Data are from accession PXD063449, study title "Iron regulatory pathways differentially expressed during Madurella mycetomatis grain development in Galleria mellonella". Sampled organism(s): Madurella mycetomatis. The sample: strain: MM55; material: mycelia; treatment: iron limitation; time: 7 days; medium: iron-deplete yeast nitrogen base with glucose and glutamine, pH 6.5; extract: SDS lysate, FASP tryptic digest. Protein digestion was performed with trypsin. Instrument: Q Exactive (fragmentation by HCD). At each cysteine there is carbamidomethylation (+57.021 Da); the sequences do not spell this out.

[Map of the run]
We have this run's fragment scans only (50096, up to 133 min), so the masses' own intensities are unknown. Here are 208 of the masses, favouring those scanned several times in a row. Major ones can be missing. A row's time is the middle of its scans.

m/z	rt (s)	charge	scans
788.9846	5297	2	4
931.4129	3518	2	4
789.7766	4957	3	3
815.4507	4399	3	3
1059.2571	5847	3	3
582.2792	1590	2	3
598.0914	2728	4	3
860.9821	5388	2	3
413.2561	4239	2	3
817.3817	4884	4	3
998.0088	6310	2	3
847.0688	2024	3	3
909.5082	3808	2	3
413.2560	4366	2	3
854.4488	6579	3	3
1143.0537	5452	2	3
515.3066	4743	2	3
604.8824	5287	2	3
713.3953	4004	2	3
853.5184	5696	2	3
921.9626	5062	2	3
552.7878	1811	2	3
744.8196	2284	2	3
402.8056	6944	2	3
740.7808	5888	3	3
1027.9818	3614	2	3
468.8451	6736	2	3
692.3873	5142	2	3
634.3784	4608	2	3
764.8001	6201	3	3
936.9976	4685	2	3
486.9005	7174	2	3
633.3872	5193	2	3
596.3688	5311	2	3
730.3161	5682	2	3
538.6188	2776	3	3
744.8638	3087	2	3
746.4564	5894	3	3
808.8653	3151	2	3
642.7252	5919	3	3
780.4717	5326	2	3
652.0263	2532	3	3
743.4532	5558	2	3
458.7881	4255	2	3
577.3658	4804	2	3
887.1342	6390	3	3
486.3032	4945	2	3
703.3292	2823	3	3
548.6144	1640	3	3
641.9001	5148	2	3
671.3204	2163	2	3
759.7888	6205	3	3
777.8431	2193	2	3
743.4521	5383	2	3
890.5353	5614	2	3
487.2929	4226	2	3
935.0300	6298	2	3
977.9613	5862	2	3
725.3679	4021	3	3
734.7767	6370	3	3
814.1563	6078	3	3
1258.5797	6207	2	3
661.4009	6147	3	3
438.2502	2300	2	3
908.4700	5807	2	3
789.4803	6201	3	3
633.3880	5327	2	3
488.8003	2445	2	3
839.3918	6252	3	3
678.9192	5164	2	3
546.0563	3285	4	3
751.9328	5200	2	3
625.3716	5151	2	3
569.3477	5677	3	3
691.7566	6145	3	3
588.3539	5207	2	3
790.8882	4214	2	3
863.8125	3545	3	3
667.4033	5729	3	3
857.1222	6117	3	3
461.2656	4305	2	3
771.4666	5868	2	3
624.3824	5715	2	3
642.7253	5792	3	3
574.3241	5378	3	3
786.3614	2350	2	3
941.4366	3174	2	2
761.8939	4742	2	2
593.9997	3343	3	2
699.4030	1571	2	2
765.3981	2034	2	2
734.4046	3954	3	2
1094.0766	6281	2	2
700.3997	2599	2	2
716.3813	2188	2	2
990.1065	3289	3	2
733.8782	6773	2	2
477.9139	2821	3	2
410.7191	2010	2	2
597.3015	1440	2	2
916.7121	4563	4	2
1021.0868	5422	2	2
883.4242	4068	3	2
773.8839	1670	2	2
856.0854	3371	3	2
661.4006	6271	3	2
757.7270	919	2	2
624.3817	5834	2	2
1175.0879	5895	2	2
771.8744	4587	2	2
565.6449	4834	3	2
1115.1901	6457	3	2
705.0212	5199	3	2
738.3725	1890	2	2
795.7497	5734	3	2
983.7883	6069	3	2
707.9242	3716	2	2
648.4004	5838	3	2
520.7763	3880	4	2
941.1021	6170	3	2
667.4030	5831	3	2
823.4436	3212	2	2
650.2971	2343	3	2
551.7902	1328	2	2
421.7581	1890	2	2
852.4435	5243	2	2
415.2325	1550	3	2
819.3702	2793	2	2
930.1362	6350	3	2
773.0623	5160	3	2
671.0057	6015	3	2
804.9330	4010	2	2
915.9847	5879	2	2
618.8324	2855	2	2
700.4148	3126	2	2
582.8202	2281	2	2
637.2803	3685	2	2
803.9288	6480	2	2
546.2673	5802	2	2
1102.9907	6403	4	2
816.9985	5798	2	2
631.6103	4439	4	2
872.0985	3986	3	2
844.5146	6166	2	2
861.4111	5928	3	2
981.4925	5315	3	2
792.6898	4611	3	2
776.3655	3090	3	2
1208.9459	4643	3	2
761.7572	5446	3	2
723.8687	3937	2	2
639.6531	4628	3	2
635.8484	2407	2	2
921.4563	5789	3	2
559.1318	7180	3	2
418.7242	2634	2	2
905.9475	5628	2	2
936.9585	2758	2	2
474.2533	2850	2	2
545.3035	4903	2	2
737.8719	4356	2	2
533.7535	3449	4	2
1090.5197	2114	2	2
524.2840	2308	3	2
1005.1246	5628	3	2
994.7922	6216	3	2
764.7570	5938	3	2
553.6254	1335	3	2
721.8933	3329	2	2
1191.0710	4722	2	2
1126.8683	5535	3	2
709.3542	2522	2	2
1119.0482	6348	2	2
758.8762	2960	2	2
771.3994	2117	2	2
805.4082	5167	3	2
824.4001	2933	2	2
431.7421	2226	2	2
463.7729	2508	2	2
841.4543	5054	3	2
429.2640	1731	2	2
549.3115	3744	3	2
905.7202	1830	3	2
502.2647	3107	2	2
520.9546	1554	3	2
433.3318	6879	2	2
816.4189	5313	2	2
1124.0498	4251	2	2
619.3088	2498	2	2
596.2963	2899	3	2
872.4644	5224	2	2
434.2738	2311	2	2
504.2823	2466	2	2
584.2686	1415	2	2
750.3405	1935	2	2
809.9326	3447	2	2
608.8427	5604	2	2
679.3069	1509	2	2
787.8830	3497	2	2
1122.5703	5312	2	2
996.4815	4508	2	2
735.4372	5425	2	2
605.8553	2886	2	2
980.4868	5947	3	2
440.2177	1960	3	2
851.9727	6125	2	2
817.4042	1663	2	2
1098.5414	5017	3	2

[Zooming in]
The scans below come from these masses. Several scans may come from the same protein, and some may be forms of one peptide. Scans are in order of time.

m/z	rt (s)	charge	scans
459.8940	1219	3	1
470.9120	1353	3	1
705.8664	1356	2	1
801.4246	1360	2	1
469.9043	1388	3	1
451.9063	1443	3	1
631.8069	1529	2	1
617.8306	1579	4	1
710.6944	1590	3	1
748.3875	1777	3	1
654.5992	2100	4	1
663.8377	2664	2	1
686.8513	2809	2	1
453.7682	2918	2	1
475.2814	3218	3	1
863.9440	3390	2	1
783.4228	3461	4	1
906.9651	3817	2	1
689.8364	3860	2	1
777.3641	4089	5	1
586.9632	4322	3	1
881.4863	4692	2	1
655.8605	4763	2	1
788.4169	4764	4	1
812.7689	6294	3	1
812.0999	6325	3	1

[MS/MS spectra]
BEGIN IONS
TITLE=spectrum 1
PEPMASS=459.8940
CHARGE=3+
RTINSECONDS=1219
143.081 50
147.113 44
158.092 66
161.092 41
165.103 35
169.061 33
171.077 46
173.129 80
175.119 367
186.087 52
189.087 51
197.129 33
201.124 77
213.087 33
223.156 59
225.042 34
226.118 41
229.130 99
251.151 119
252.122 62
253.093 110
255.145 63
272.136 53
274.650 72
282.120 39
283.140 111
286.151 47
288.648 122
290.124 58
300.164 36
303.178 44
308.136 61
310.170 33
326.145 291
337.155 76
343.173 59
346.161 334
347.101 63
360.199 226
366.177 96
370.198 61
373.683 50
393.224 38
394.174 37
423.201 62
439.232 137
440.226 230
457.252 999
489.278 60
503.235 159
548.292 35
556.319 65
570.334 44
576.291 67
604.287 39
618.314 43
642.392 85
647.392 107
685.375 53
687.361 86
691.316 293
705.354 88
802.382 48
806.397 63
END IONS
Identified fragments: 175.119 y1, 303.178 y2, 360.199 y3, 457.252 y4, 229.130 y4(2+), 556.319 y5, 687.361 y6, 802.382 y7, 189.087 b2, 326.145 b3, 439.232 b4, 576.291 b5, 288.648 b5(2+), 691.316 b6, 346.161 b6(2+), 158.092 y1-NH3, 286.151 y2-NH3, 343.173 y3-NH3, 440.226 y4-NH3, 171.077 b2-H2O, 308.136 b3-H2O, 337.155 b6-H2O(2+), 161.092 a2, 548.292 a5, 186.087 internal-GQ, 197.129 internal-VP, 223.156 internal-HL-CO, 251.151 internal-HL, 253.093 internal-HD, 283.140 internal-PGQ, 366.177 internal-LHD, 503.235 internal-HLHD
Peptide: STHLHDMVPGQR
Probability correct: 0.99

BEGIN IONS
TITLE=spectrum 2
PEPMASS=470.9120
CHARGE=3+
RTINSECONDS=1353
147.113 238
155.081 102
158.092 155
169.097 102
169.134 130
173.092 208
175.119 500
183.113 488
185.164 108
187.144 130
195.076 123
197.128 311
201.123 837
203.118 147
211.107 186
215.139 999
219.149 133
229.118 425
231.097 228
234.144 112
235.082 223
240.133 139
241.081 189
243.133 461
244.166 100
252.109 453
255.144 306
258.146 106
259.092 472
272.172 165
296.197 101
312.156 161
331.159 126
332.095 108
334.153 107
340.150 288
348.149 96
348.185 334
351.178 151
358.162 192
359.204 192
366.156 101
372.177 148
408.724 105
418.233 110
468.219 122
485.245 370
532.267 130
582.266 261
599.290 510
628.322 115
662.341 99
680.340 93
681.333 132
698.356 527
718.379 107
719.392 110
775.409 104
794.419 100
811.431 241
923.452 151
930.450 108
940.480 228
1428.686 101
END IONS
Identified fragments: 147.113 y1, 234.144 y2, 348.185 y3, 485.245 y4, 599.290 y5, 698.356 y6, 811.431 y7, 940.480 y8, 243.133 b2, 372.177 b3, 532.267 b9(2+), 331.159 y3-NH3, 468.219 y4-NH3, 680.340 y6-H2O, 681.333 y6-NH3, 923.452 y8-NH3, 794.419 b7-H2O, 215.139 a2, 340.150 internal-EEV-H2O, 351.178 internal-VNH, 358.162 internal-EEV
Peptide: LEEVEIVNHNSK
Probability correct: 0.99

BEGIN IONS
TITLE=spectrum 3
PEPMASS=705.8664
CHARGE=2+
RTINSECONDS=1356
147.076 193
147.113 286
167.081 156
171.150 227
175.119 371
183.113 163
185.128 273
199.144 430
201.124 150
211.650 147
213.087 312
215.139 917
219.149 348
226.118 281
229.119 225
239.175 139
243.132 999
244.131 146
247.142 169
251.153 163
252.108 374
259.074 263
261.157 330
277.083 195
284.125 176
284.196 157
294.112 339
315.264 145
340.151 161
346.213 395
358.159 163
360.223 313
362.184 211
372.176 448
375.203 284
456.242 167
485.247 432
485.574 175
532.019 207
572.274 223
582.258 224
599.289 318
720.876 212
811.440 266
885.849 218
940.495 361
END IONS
Same neutral mass as scan 2, in a different charge state and at about the same time. Shared peaks include scan 2's b2, b3, y1, y4, y5 and y7.
Identified fragments: 147.113 y1, 485.247 y4, 599.289 y5, 811.440 y7, 243.132 b2, 372.176 b3, 582.258 y5-NH3, 215.139 a2, 340.151 internal-EEV-H2O, 358.159 internal-EEV, 456.242 internal-EIVN
Peptide: LEEVEIVNHNSK
Probability correct: 0.99

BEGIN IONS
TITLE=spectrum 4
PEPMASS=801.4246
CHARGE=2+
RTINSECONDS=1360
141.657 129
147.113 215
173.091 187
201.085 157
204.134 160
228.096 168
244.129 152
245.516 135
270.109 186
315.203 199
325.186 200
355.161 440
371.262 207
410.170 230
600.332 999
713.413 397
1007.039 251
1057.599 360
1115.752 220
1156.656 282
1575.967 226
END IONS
Identified fragments: 147.113 y1, 600.332 y6, 713.413 y7, 1057.599 y10, 1156.656 y11, 201.085 b2, 270.109 b3-H2O, 173.091 a2, 355.161 internal-PAGE
Peptide: EASSAVSEKLPAGEVK
Probability correct: 0.90

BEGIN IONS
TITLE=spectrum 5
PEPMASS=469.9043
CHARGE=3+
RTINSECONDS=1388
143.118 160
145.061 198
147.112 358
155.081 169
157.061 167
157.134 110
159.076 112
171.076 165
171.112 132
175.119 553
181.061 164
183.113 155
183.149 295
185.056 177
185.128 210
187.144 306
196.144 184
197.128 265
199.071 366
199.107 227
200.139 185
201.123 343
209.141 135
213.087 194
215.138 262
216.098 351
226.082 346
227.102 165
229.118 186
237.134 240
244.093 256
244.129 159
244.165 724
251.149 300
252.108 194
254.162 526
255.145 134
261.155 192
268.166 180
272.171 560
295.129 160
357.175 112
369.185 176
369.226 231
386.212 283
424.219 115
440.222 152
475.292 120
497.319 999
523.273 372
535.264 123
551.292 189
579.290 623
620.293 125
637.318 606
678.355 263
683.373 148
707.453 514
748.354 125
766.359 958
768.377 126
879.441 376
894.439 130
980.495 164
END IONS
Identified fragments: 175.119 y1, 272.171 y2, 386.212 y3, 523.273 y4, 637.318 y5, 766.359 y6, 879.441 y7, 440.222 y7(2+), 980.495 y8, 244.093 b2, 357.175 b3, 254.162 y2-H2O, 255.145 y2-NH3, 369.185 y3-NH3, 620.293 y5-NH3, 748.354 y6-H2O, 226.082 b2-H2O, 216.098 a2
Peptide: NELATLENHNPR
Probability correct: 0.99

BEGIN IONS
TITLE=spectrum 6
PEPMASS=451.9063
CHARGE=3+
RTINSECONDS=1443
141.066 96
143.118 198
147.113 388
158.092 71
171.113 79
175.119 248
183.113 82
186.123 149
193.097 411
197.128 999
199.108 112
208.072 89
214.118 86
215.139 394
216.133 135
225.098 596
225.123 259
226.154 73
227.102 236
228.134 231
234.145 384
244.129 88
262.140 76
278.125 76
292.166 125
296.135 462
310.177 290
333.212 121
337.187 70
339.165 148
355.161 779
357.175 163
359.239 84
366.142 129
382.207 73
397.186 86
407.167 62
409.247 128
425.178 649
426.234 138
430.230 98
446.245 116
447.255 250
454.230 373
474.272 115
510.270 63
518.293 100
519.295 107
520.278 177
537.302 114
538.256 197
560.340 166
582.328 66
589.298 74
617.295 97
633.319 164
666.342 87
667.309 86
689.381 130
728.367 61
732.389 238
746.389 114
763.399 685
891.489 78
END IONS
Identified fragments: 147.113 y1, 310.177 y2, 409.247 y3, 537.302 y4, 666.342 y5, 763.399 y6, 382.207 y6(2+), 891.489 y7, 446.245 y7(2+), 292.166 y2-H2O, 519.295 y4-H2O, 520.278 y4-NH3, 225.123 b2-H2O, 215.139 a2, 339.165 internal-EQV-H2O, 355.161 internal-PEQ, 357.175 internal-EQV, 454.230 internal-PEQV, 617.295 internal-PEQVY
Peptide: ELGYKPEQVYK
Probability correct: 0.99
Probable second peptide in the scan: SHAELEELNVSK (3+), giving 225.098 b2, 234.145 y2, 296.135 b3, 333.212 y3, 425.178 b4, 447.255 y4, 560.340 y5, 667.309 b6, 689.381 y6

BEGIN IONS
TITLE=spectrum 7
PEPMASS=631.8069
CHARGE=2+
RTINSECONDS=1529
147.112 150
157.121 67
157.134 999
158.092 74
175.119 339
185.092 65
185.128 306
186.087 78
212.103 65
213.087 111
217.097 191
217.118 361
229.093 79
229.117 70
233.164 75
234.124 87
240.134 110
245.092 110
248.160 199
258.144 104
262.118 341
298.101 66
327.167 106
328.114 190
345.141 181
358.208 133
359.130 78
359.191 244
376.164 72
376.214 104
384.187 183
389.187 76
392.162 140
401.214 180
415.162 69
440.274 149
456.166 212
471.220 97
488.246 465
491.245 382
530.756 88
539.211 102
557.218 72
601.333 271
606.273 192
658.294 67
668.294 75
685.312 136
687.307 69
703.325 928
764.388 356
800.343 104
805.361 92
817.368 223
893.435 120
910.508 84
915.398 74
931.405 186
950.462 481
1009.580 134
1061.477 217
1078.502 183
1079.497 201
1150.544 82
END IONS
Identified fragments: 147.112 y1, 248.160 y2, 376.214 y3, 491.245 y4, 606.273 y5, 703.325 y6, 817.368 y7, 931.405 y8, 185.128 b2, 358.208 y3-H2O, 359.191 y3-NH3, 685.312 y6-H2O, 800.343 y7-NH3, 157.134 a2, 328.114 internal-PDD, 345.141 internal-DQT, 376.164 internal-FNN, 557.218 internal-PDDQT
Peptide: AIFNNPDDQTK
Probability correct: 0.99

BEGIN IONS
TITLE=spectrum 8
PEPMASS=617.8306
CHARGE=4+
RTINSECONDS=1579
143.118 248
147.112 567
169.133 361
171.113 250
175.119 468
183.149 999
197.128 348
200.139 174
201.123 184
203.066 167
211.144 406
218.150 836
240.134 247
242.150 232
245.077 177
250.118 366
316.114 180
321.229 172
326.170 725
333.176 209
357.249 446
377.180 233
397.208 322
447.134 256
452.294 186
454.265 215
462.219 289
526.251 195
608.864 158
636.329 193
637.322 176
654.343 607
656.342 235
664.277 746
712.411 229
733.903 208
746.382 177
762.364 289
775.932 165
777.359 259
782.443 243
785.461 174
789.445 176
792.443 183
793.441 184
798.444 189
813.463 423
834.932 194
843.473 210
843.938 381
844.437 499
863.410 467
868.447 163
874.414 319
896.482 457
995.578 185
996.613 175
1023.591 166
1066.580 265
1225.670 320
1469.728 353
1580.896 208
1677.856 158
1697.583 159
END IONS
Identified fragments: 147.112 y1, 218.150 y2, 333.176 y3, 462.219 y4, 664.277 y6, 777.359 y7, 874.414 y8, 843.938 y15(2+), 454.265 b4, 654.343 b6, 782.443 b7, 200.139 y2-H2O, 201.123 y2-NH3, 834.932 y15-H2O(2+), 321.229 b3-H2O, 636.329 b6-H2O, 637.322 b6-NH3, 789.445 b14-NH3(2+), 316.114 internal-DAE, 326.170 internal-PLD, 397.208 internal-PLDA, 447.134 internal-SDED, 452.294 internal-PVVR, 526.251 internal-PLDAE, 712.411 internal-PVVRPY, 844.437 y15(2+) M+1
Peptide: KPLDAEKPVVRPYTPISDEDAK
Probability correct: 0.90

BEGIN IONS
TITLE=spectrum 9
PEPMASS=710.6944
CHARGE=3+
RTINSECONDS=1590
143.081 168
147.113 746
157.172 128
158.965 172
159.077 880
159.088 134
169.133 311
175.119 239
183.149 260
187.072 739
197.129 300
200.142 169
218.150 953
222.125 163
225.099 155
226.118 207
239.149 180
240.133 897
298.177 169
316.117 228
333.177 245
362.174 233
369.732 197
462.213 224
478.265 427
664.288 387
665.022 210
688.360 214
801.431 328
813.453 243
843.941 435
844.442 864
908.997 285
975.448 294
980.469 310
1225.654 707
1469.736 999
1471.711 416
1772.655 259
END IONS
Relative to scan 8, this peptide measures about 338.23 Da lighter. Recurring here: scan 8's y1, y2, y3, y4, y6 and y15(2+). Shifted by that mass: that scan's b6 to 316.117 (b3 here).
Identified fragments: 147.113 y1, 218.150 y2, 333.177 y3, 462.213 y4, 664.288 y6, 975.448 y9, 843.941 y15(2+), 187.072 b2, 316.117 b3, 159.077 a2, 298.177 internal-PIS, 844.442 y15(2+) M+1
Peptide: DAEKPVVRPYTPISDEDAK
Probability correct: 0.99

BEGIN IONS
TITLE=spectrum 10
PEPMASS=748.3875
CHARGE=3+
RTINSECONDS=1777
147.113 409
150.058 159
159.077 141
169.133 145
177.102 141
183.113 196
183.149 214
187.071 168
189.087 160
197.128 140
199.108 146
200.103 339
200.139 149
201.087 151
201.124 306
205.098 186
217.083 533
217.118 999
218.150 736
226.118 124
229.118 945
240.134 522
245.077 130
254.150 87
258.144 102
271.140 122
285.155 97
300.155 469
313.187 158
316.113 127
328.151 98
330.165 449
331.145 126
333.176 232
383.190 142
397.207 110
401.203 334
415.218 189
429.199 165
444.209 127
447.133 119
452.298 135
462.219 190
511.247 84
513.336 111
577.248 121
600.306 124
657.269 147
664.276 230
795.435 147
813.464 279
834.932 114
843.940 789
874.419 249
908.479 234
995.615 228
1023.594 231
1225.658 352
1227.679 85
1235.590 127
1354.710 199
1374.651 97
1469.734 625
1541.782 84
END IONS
Against scan 9, the neutral mass is about 113.08 Da heavier. The peaks in common include scan 9's y1, y2, y3, y4, y6 and y15(2+). Shifted by that mass: scan 9's b2 to 300.155 (b3 here), b3 to 429.199 (b4 here).
Identified fragments: 147.113 y1, 218.150 y2, 333.176 y3, 462.219 y4, 577.248 y5, 664.276 y6, 874.419 y8, 1235.590 y11, 843.940 y15(2+), 229.118 b2, 300.155 b3, 429.199 b4, 200.139 y2-H2O, 444.209 y4-H2O, 1374.651 y12-NH3, 834.932 y15-H2O(2+), 201.124 a2, 401.203 a4, 316.113 internal-DAE, 447.133 internal-SDED, 452.298 internal-PVVR, 657.269 internal-PISDED
Peptide: LDAEKPVVRPYTPISDEDAK
Probability correct: 0.99

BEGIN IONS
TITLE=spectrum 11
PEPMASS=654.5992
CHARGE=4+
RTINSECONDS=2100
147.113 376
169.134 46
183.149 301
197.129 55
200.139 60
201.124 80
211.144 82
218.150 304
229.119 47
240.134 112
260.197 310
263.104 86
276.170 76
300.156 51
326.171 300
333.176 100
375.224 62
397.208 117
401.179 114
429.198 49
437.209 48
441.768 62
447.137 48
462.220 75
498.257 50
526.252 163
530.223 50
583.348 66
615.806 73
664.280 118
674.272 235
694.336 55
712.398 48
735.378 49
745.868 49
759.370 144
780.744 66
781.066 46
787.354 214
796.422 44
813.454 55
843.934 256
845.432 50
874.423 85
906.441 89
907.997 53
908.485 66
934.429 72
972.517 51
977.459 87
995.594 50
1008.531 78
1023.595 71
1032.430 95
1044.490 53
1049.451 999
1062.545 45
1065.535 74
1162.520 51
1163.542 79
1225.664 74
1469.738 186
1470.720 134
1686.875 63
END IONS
Compared with scan 8, this peptide measures about 147.07 Da heavier. Recurring here: that scan's y1, y2, y3, y4, y6, y8 and y15(2+).
Identified fragments: 147.113 y1, 218.150 y2, 333.176 y3, 462.220 y4, 664.280 y6, 874.423 y8, 745.868 y13(2+), 1686.875 y15, 843.934 y15(2+), 907.997 y16(2+), 972.517 y17(2+), 1065.535 y19(2+), 780.744 y21(3+), 276.170 b2, 200.139 y2-H2O, 201.124 y2-NH3, 429.198 y8-NH3(2+), 1225.664 y22-H2O(2+), 300.156 internal-LDA, 326.171 internal-PLD, 397.208 internal-PLDA, 447.137 internal-SDED, 526.252 internal-PLDAE
Peptide: FKPLDAEKPVVRPYTPISDEDAK
Probability correct: 0.99

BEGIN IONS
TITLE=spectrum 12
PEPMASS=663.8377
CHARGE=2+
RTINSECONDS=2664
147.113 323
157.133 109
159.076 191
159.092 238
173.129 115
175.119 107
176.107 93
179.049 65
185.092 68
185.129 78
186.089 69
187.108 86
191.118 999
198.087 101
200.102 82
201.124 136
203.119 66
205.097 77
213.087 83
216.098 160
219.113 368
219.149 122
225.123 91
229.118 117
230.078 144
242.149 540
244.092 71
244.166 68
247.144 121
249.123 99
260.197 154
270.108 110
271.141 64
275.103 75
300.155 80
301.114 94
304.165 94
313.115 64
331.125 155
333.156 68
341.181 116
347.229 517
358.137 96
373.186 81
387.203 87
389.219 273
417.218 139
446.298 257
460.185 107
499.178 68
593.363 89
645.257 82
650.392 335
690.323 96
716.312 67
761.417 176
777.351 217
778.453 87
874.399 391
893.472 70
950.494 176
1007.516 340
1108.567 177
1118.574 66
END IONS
Identified fragments: 147.113 y1, 260.197 y2, 347.229 y3, 446.298 y4, 593.363 y5, 650.392 y6, 778.453 y7, 893.472 y8, 950.494 y9, 1007.516 y10, 1108.567 y11, 219.113 b2, 761.417 y7-NH3, 191.118 a2, 159.076 internal-TG, 173.129 internal-SL-CO, 186.089 internal-QG, 187.108 internal-VS, 198.087 internal-TGG-H2O, 201.124 internal-SL, 205.097 internal-GF, 216.098 internal-TGG, 219.149 internal-FV-CO, 230.078 internal-GGD, 244.092 internal-DQ, 247.144 internal-FV, 249.123 internal-FT, 301.114 internal-GDQ, 304.165 internal-GFV, 331.125 internal-TGGD, 333.156 internal-QGF, 358.137 internal-GGDQ
Peptide: AFTGGDQGFVSLK
Probability correct: 0.99

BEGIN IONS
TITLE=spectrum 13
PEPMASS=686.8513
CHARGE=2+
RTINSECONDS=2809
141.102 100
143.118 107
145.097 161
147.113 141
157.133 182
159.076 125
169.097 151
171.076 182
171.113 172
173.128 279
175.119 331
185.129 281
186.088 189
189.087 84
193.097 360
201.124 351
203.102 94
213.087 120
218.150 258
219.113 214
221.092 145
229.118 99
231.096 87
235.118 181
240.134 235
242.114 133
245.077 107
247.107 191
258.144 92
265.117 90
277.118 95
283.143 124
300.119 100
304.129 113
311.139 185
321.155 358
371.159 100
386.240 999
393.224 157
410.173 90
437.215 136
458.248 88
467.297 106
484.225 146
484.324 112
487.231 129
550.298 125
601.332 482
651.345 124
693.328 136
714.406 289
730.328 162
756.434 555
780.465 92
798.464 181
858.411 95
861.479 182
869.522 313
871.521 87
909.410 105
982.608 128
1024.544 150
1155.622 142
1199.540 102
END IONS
Identified fragments: 147.113 y1, 218.150 y2, 386.240 y4, 601.332 y7, 714.406 y8, 861.479 y9, 1024.544 y10, 186.088 b3, 201.124 y2-NH3, 240.134 internal-PAA
Peptide: GAGYYFLGGTPAAK
Probability correct: 0.99

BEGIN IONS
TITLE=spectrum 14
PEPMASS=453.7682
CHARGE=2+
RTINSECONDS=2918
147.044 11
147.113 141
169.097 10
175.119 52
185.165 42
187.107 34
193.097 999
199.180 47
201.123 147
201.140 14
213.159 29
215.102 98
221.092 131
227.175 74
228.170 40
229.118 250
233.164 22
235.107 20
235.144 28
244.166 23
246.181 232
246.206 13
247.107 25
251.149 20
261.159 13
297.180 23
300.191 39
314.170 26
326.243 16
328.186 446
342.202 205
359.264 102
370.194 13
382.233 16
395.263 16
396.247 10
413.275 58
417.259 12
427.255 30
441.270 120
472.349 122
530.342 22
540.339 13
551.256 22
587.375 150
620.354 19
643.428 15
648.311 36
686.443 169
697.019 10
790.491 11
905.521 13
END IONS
Identified fragments: 147.113 y1, 246.181 y2, 359.264 y3, 472.349 y4, 587.375 y5, 686.443 y6, 221.092 b2, 228.170 y2-H2O, 193.097 a2, 185.165 internal-LV-CO, 187.107 internal-VD-CO, 199.180 internal-LL-CO, 201.123 internal-DL-CO, 213.159 internal-LV, 215.102 internal-VD, 227.175 internal-LL, 229.118 internal-DL, 326.243 internal-LLV, 328.186 internal-VDL, 342.202 internal-DLL, 441.270 internal-VDLL
Peptide: GYVDLLVK
Probability correct: 0.99

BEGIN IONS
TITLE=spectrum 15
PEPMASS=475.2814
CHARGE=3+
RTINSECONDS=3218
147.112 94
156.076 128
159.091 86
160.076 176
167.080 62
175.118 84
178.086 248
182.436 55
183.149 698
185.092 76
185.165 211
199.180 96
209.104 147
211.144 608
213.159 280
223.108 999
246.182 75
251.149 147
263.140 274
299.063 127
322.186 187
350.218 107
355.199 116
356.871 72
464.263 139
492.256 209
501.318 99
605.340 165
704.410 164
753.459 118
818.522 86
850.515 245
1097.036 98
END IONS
Identified fragments: none
Peptide: no confident match

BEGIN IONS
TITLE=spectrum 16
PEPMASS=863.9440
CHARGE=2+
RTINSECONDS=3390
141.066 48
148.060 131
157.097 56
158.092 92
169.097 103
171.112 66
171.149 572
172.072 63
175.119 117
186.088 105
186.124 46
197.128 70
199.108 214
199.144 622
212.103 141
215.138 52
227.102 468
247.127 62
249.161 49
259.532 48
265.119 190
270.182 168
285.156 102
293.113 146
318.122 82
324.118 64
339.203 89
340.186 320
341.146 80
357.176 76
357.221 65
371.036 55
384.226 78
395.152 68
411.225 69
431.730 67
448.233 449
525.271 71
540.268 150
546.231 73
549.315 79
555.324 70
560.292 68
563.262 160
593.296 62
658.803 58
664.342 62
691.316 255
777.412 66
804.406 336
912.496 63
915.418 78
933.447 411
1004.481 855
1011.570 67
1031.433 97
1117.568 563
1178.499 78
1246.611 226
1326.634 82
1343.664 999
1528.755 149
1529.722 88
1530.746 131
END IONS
Identified fragments: 175.119 y1, 448.233 y3, 563.262 y4, 691.316 y5, 804.406 y6, 933.447 y7, 1004.481 y8, 1117.568 y9, 1246.611 y10, 1343.664 y11, 1528.755 y13, 199.144 b2, 270.182 b3, 384.226 b4, 158.092 y1-NH3, 318.122 y2-NH3, 546.231 y4-NH3, 1326.634 y11-NH3, 593.296 b6-NH3, 777.412 b8-NH3, 171.149 a2, 171.112 internal-VA, 186.088 internal-AN, 199.108 internal-PE-CO, 212.103 internal-NP, 227.102 internal-PE, 285.156 internal-VAN, 340.186 internal-PEL, 341.146 internal-NPE, 357.176 internal-IQD, 411.225 internal-PELA, 540.268 internal-PELAE
Peptide: VVANPELAEIQDLCR
Probability correct: 0.99

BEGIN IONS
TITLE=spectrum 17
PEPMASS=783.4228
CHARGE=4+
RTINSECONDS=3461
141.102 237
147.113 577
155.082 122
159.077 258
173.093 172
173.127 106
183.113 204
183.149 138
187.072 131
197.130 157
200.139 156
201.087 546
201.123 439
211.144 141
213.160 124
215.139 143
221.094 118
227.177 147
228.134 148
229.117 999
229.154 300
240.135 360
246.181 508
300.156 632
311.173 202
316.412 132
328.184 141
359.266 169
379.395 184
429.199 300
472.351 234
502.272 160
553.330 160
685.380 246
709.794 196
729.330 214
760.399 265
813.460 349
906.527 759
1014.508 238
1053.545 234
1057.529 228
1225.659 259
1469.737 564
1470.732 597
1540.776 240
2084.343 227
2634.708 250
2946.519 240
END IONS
Compared with scan 10, this peptide measures about 887.52 Da heavier. Recurring here: that scan's b2, b3, b4 and y1.
Identified fragments: 147.113 y1, 246.181 y2, 359.266 y3, 472.351 y4, 906.527 y8, 760.399 y20(3+), 229.117 b2, 300.156 b3, 429.199 b4, 553.330 b10(2+), 685.380 b12(2+), 229.154 y2-NH3, 1053.545 y19-NH3(2+), 201.123 a2, 159.077 internal-DA-CO, 173.093 internal-AE-CO, 183.149 internal-PI-CO, 187.072 internal-DA, 197.130 internal-PV, 200.139 internal-AK, 201.087 internal-AE, 211.144 internal-PI, 213.160 internal-LV, 221.094 internal-GY, 227.177 internal-LL
Peptide: LDAEKPVVRPYTPISDEDAKGYVDLLVK
Probability correct: 0.90

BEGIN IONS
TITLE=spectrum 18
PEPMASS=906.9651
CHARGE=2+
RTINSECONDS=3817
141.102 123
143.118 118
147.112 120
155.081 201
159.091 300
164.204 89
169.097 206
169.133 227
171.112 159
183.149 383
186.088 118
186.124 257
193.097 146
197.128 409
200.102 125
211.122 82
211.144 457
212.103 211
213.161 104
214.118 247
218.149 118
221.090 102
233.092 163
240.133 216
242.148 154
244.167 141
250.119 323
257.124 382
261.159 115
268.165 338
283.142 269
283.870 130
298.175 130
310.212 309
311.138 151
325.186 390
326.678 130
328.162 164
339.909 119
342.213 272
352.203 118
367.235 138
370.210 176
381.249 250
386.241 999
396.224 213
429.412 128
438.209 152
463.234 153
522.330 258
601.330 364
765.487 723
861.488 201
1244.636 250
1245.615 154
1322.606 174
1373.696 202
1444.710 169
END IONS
Compared with scan 13, this peptide measures about 440.23 Da heavier. The peaks in common include scan 13's y1, y2, y4, y7 and y9.
Identified fragments: 147.112 y1, 218.149 y2, 386.241 y4, 601.330 y7, 861.488 y9, 1244.636 y12, 200.102 b3, 257.124 b4, 370.210 b5, 352.203 b5-H2O, 342.213 a5, 186.088 internal-GAG, 240.133 internal-PAA, 242.148 internal-AGL
Peptide: GAAGLAGAGYYFLGGTPAAK
Probability correct: 0.90

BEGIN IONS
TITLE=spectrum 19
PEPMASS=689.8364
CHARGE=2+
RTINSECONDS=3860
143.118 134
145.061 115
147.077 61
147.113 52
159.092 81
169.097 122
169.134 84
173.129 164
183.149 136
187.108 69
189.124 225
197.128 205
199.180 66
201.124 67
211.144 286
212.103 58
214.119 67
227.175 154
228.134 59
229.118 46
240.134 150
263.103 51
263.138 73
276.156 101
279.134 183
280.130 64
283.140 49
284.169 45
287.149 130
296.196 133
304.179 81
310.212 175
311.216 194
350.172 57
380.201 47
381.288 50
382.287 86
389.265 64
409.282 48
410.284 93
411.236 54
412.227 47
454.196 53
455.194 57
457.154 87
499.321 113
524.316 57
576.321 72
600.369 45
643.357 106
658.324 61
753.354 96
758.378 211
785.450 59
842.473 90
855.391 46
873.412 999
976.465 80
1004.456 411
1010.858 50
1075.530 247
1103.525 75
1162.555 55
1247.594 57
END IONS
Identified fragments: 189.124 y2, 276.156 y3, 304.179 b2, 643.357 b5, 758.378 b6, 873.412 b7, 1004.456 b8, 1103.525 b9, 1247.594 b11, 287.149 b2-NH3, 855.391 b7-H2O, 389.265 a3, 976.465 a8, 1075.530 a9, 457.154 internal-PEDD
Peptide: FRLPEDDMVSGL
Probability correct: 0.99

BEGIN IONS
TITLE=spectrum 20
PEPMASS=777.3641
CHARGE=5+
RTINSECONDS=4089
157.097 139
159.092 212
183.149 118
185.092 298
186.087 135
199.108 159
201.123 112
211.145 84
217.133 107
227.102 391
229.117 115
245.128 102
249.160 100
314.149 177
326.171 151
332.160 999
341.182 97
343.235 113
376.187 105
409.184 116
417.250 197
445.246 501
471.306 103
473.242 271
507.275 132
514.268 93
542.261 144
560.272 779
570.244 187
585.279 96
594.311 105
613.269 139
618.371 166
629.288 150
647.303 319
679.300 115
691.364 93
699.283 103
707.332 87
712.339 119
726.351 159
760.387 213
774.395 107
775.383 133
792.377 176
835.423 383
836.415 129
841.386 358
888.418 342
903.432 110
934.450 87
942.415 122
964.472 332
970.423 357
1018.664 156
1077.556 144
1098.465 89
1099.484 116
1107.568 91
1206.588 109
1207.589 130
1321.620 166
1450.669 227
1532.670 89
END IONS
Identified fragments: 471.306 y4, 618.371 y5, 835.423 y7, 964.472 y8, 1077.556 y9, 1206.588 y10, 1321.620 y11, 1450.669 y12, 775.383 y13(2+), 560.272 y14(3+), 888.418 y15(2+), 409.184 b4, 613.269 b6, 726.351 b7, 841.386 b8, 970.423 b9, 647.303 b12-NH3(2+), 585.279 a6, 314.149 internal-GQGA, 326.171 internal-PEV, 341.182 internal-PDK, 376.187 internal-FLD, 570.244 internal-PEVED, 699.283 internal-PEVEDE, 712.339 internal-PDKWAN, 159.092 imm W, 1207.589 y10 M+1
Peptide: AAEHGFLDEPDKWANLGQGAPEVEDEIEGCFARPK
Probability correct: 0.90

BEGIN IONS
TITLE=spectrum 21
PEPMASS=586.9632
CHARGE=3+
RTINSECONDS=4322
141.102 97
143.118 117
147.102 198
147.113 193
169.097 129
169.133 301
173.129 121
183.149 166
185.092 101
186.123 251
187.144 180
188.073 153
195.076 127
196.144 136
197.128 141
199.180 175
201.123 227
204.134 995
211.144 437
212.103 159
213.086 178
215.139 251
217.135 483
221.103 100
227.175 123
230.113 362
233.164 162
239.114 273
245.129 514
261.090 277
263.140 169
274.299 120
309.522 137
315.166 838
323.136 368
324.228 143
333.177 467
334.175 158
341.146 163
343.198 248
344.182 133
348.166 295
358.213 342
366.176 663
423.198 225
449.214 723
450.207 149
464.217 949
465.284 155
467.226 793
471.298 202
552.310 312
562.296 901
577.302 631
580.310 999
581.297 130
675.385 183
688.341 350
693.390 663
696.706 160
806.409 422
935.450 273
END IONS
Identified fragments: 147.113 y1, 204.134 y2, 333.177 y3, 464.217 y4, 577.302 y5, 806.409 y7, 935.450 y8, 366.176 b3, 467.226 b4, 580.310 b5, 693.390 b6, 186.123 y2-H2O, 315.166 y3-H2O, 688.341 y6-NH3, 344.182 y6-H2O(2+), 348.166 b3-H2O, 449.214 b4-H2O, 562.296 b5-H2O, 675.385 b6-H2O, 201.123 a2, 552.310 a5, 187.144 internal-TL-CO, 197.128 internal-TL-H2O, 199.180 internal-LL-CO, 212.103 internal-TQ-H2O, 215.139 internal-TL, 217.135 internal-LM-CO, 221.103 internal-HT-H2O, 227.175 internal-LL, 230.113 internal-TQ, 239.114 internal-HT, 245.129 internal-LM, 261.090 internal-ME, 343.198 internal-TQL, 358.213 internal-LLM, 465.284 internal-LHTL
Peptide: DLHTLLMETQLMEGK
Probability correct: 0.99

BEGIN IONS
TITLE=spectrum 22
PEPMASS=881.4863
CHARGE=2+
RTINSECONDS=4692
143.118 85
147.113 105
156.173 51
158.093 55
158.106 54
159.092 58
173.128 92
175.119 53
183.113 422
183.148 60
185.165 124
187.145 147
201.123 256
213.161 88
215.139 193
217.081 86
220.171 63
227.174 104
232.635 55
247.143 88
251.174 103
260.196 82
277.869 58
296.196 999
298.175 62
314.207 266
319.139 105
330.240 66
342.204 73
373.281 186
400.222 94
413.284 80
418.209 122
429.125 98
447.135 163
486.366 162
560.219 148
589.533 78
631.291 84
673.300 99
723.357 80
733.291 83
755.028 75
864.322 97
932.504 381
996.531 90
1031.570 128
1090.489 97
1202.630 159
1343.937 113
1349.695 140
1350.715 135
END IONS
Identified fragments: 147.113 y1, 260.196 y2, 373.281 y3, 486.366 y4, 932.504 y8, 1031.570 y9, 1202.630 y11, 1349.695 y12, 201.123 b2, 314.207 b3, 183.113 b2-H2O, 296.196 b3-H2O, 173.128 a2, 185.165 internal-LV-CO, 187.145 internal-TL-CO, 213.161 internal-LV, 215.139 internal-TL, 217.081 internal-SE, 227.174 internal-IL, 247.143 internal-VF, 319.139 internal-FGN, 342.204 internal-DIL, 418.209 internal-VFGN, 447.135 internal-SEDD
Peptide: VTLVFGNVSEDDILLK
Probability correct: 0.99

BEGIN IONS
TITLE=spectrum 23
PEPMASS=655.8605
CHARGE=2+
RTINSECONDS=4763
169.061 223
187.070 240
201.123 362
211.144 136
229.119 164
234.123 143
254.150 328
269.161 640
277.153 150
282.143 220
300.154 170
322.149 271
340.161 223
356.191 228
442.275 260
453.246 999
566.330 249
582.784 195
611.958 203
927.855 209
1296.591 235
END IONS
Identified fragments: 269.161 y2, 356.191 y3, 453.246 y4, 566.330 y5, 187.070 b2, 300.154 b3, 169.061 b2-H2O, 282.143 b3-H2O, 211.144 internal-LP, 322.149 internal-PSH
Peptide: EGIANFLLPSHL
Probability correct: 0.99

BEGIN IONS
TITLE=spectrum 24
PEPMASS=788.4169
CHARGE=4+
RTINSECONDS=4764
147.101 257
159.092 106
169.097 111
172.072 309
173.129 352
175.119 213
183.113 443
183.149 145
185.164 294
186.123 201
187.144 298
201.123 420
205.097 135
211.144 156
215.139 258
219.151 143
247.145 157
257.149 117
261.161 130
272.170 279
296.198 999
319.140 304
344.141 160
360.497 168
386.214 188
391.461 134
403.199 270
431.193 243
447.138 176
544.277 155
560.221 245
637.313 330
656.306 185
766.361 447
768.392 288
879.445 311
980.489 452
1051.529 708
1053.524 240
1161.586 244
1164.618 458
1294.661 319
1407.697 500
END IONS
Compared with scan 5, this peptide measures about 1742.95 Da heavier. Shared peaks include scan 5's y1, y2, y3, y5, y6, y7 and y8.
Identified fragments: 175.119 y1, 272.170 y2, 386.214 y3, 637.313 y5, 766.361 y6, 879.445 y7, 980.489 y8, 1051.529 y9, 1164.618 y10, 1407.697 y12, 768.392 y13(2+), 201.123 b2, 1161.586 b11, 183.113 b2-H2O, 296.198 b3-H2O, 173.129 a2, 172.072 internal-GN, 187.144 internal-TL-CO, 205.097 internal-FG, 215.139 internal-TL, 219.151 internal-VF-CO, 247.145 internal-VF, 319.140 internal-FGN, 447.138 internal-SEDD
Peptide: VTLVFGNVSEDDILLKNELATLENHNPR
Probability correct: 0.90

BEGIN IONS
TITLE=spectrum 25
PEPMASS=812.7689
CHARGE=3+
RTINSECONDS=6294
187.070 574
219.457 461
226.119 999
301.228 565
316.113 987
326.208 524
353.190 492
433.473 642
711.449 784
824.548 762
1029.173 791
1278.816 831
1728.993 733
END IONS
Identified fragments: 711.449 y6, 824.548 y7, 187.070 b2, 316.113 b3
Peptide: DAELASDDVEINPQLLVNLLPR picked at isotope +2
Probability correct: 0.60

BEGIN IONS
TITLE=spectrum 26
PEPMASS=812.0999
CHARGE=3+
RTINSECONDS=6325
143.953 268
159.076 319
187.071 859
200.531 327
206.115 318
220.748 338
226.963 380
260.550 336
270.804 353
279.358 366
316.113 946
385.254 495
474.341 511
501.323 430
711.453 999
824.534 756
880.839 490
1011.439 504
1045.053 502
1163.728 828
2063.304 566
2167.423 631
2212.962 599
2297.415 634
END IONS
Identified fragments: 385.254 y3, 711.453 y6, 824.534 y7, 187.071 b2, 316.113 b3, 159.076 a2
Peptide: DAELASDDVEINPQLLVNLLPR
Probability correct: 0.60

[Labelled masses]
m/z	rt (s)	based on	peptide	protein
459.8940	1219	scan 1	STHLHDMVPGQR	NADH-cytochrome b5 reductase (A0A175W9F5)
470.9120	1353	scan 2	LEEVEIVNHNSK	NADH-cytochrome b5 reductase (A0A175W9F5)
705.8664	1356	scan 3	LEEVEIVNHNSK	NADH-cytochrome b5 reductase (A0A175W9F5)
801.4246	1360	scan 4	EASSAVSEKLPAGEVK	NADH-cytochrome b5 reductase (A0A175W9F5)
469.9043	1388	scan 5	NELATLENHNPR	NADH-cytochrome b5 reductase (A0A175W9F5)
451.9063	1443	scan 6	ELGYKPEQVYK	NADH-cytochrome b5 reductase (A0A175W9F5)
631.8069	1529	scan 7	AIFNNPDDQTK	NADH-cytochrome b5 reductase (A0A175W9F5)
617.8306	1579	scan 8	KPLDAEKPVVRPYTPISDEDAK	NADH-cytochrome b5 reductase (A0A175W9F5)
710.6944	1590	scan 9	DAEKPVVRPYTPISDEDAK	NADH-cytochrome b5 reductase (A0A175W9F5)
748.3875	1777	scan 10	LDAEKPVVRPYTPISDEDAK	NADH-cytochrome b5 reductase (A0A175W9F5)
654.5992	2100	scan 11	FKPLDAEKPVVRPYTPISDEDAK	NADH-cytochrome b5 reductase (A0A175W9F5)
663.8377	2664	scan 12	AFTGGDQGFVSLK	NADH-cytochrome b5 reductase (A0A175W9F5)
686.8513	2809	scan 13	GAGYYFLGGTPAAK	NADH-cytochrome b5 reductase (A0A175W9F5)
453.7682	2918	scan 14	GYVDLLVK	NADH-cytochrome b5 reductase (A0A175W9F5)
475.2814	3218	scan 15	unknown	-
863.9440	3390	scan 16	VVANPELAEIQDLCR	Aspartate aminotransferase (A0A175WGA2)
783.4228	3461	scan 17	LDAEKPVVRPYTPISDEDAKGYVDLLVK	NADH-cytochrome b5 reductase (A0A175W9F5)
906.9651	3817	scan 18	GAAGLAGAGYYFLGGTPAAK	NADH-cytochrome b5 reductase (A0A175W9F5)
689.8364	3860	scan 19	FRLPEDDMVSGL	NADH-cytochrome b5 reductase (A0A175W9F5)
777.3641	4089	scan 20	AAEHGFLDEPDKWANLGQGAPEVEDEIEGCFARPK	Aspartate aminotransferase (A0A175WGA2)
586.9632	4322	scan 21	DLHTLLMETQLMEGK	Multifunctional methyltransferase subunit trm112 (A0A175W1B2)
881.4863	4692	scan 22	VTLVFGNVSEDDILLK	NADH-cytochrome b5 reductase (A0A175W9F5)
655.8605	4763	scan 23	EGIANFLLPSHL	Multifunctional methyltransferase subunit trm112 (A0A175W1B2)
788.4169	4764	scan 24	VTLVFGNVSEDDILLKNELATLENHNPR	NADH-cytochrome b5 reductase (A0A175W9F5)
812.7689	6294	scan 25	DAELASDDVEINPQLLVNLLPR picked at isotope +2 (uncertain)	Multifunctional methyltransferase subunit trm112 (A0A175W1B2), if the peptide is right
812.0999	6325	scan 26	DAELASDDVEINPQLLVNLLPR (uncertain)	Multifunctional methyltransferase subunit trm112 (A0A175W1B2), if the peptide is right

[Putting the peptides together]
- Scans 1, 2, 3, 4, 5, 6, 7, 8, 9, 10, 11, 12, 13, 14, 17, 18, 19, 22 and 24: 18 peptides of NADH-cytochrome b5 reductase (MMYC01_202875, A0A175W9F5). These scans cover residues 47-66, 74-89, 91-115, 119-130, 140-170, 178-189, 227-265 and 337-347 of its 348 residues.
- Scans 16 and 20: 2 peptides of Aspartate aminotransferase (MMYC01_201213, A0A175WGA2). These scans cover residues 74-108 and 238-252 of its 472 residues.
- Scans 21 and 23: 2 peptides of Multifunctional methyltransferase subunit trm112 (MMYC01_205750, A0A175W1B2). These scans cover residues 95-109 and 123-134 of its 135 residues. Scans 25 and 26 may belong here too.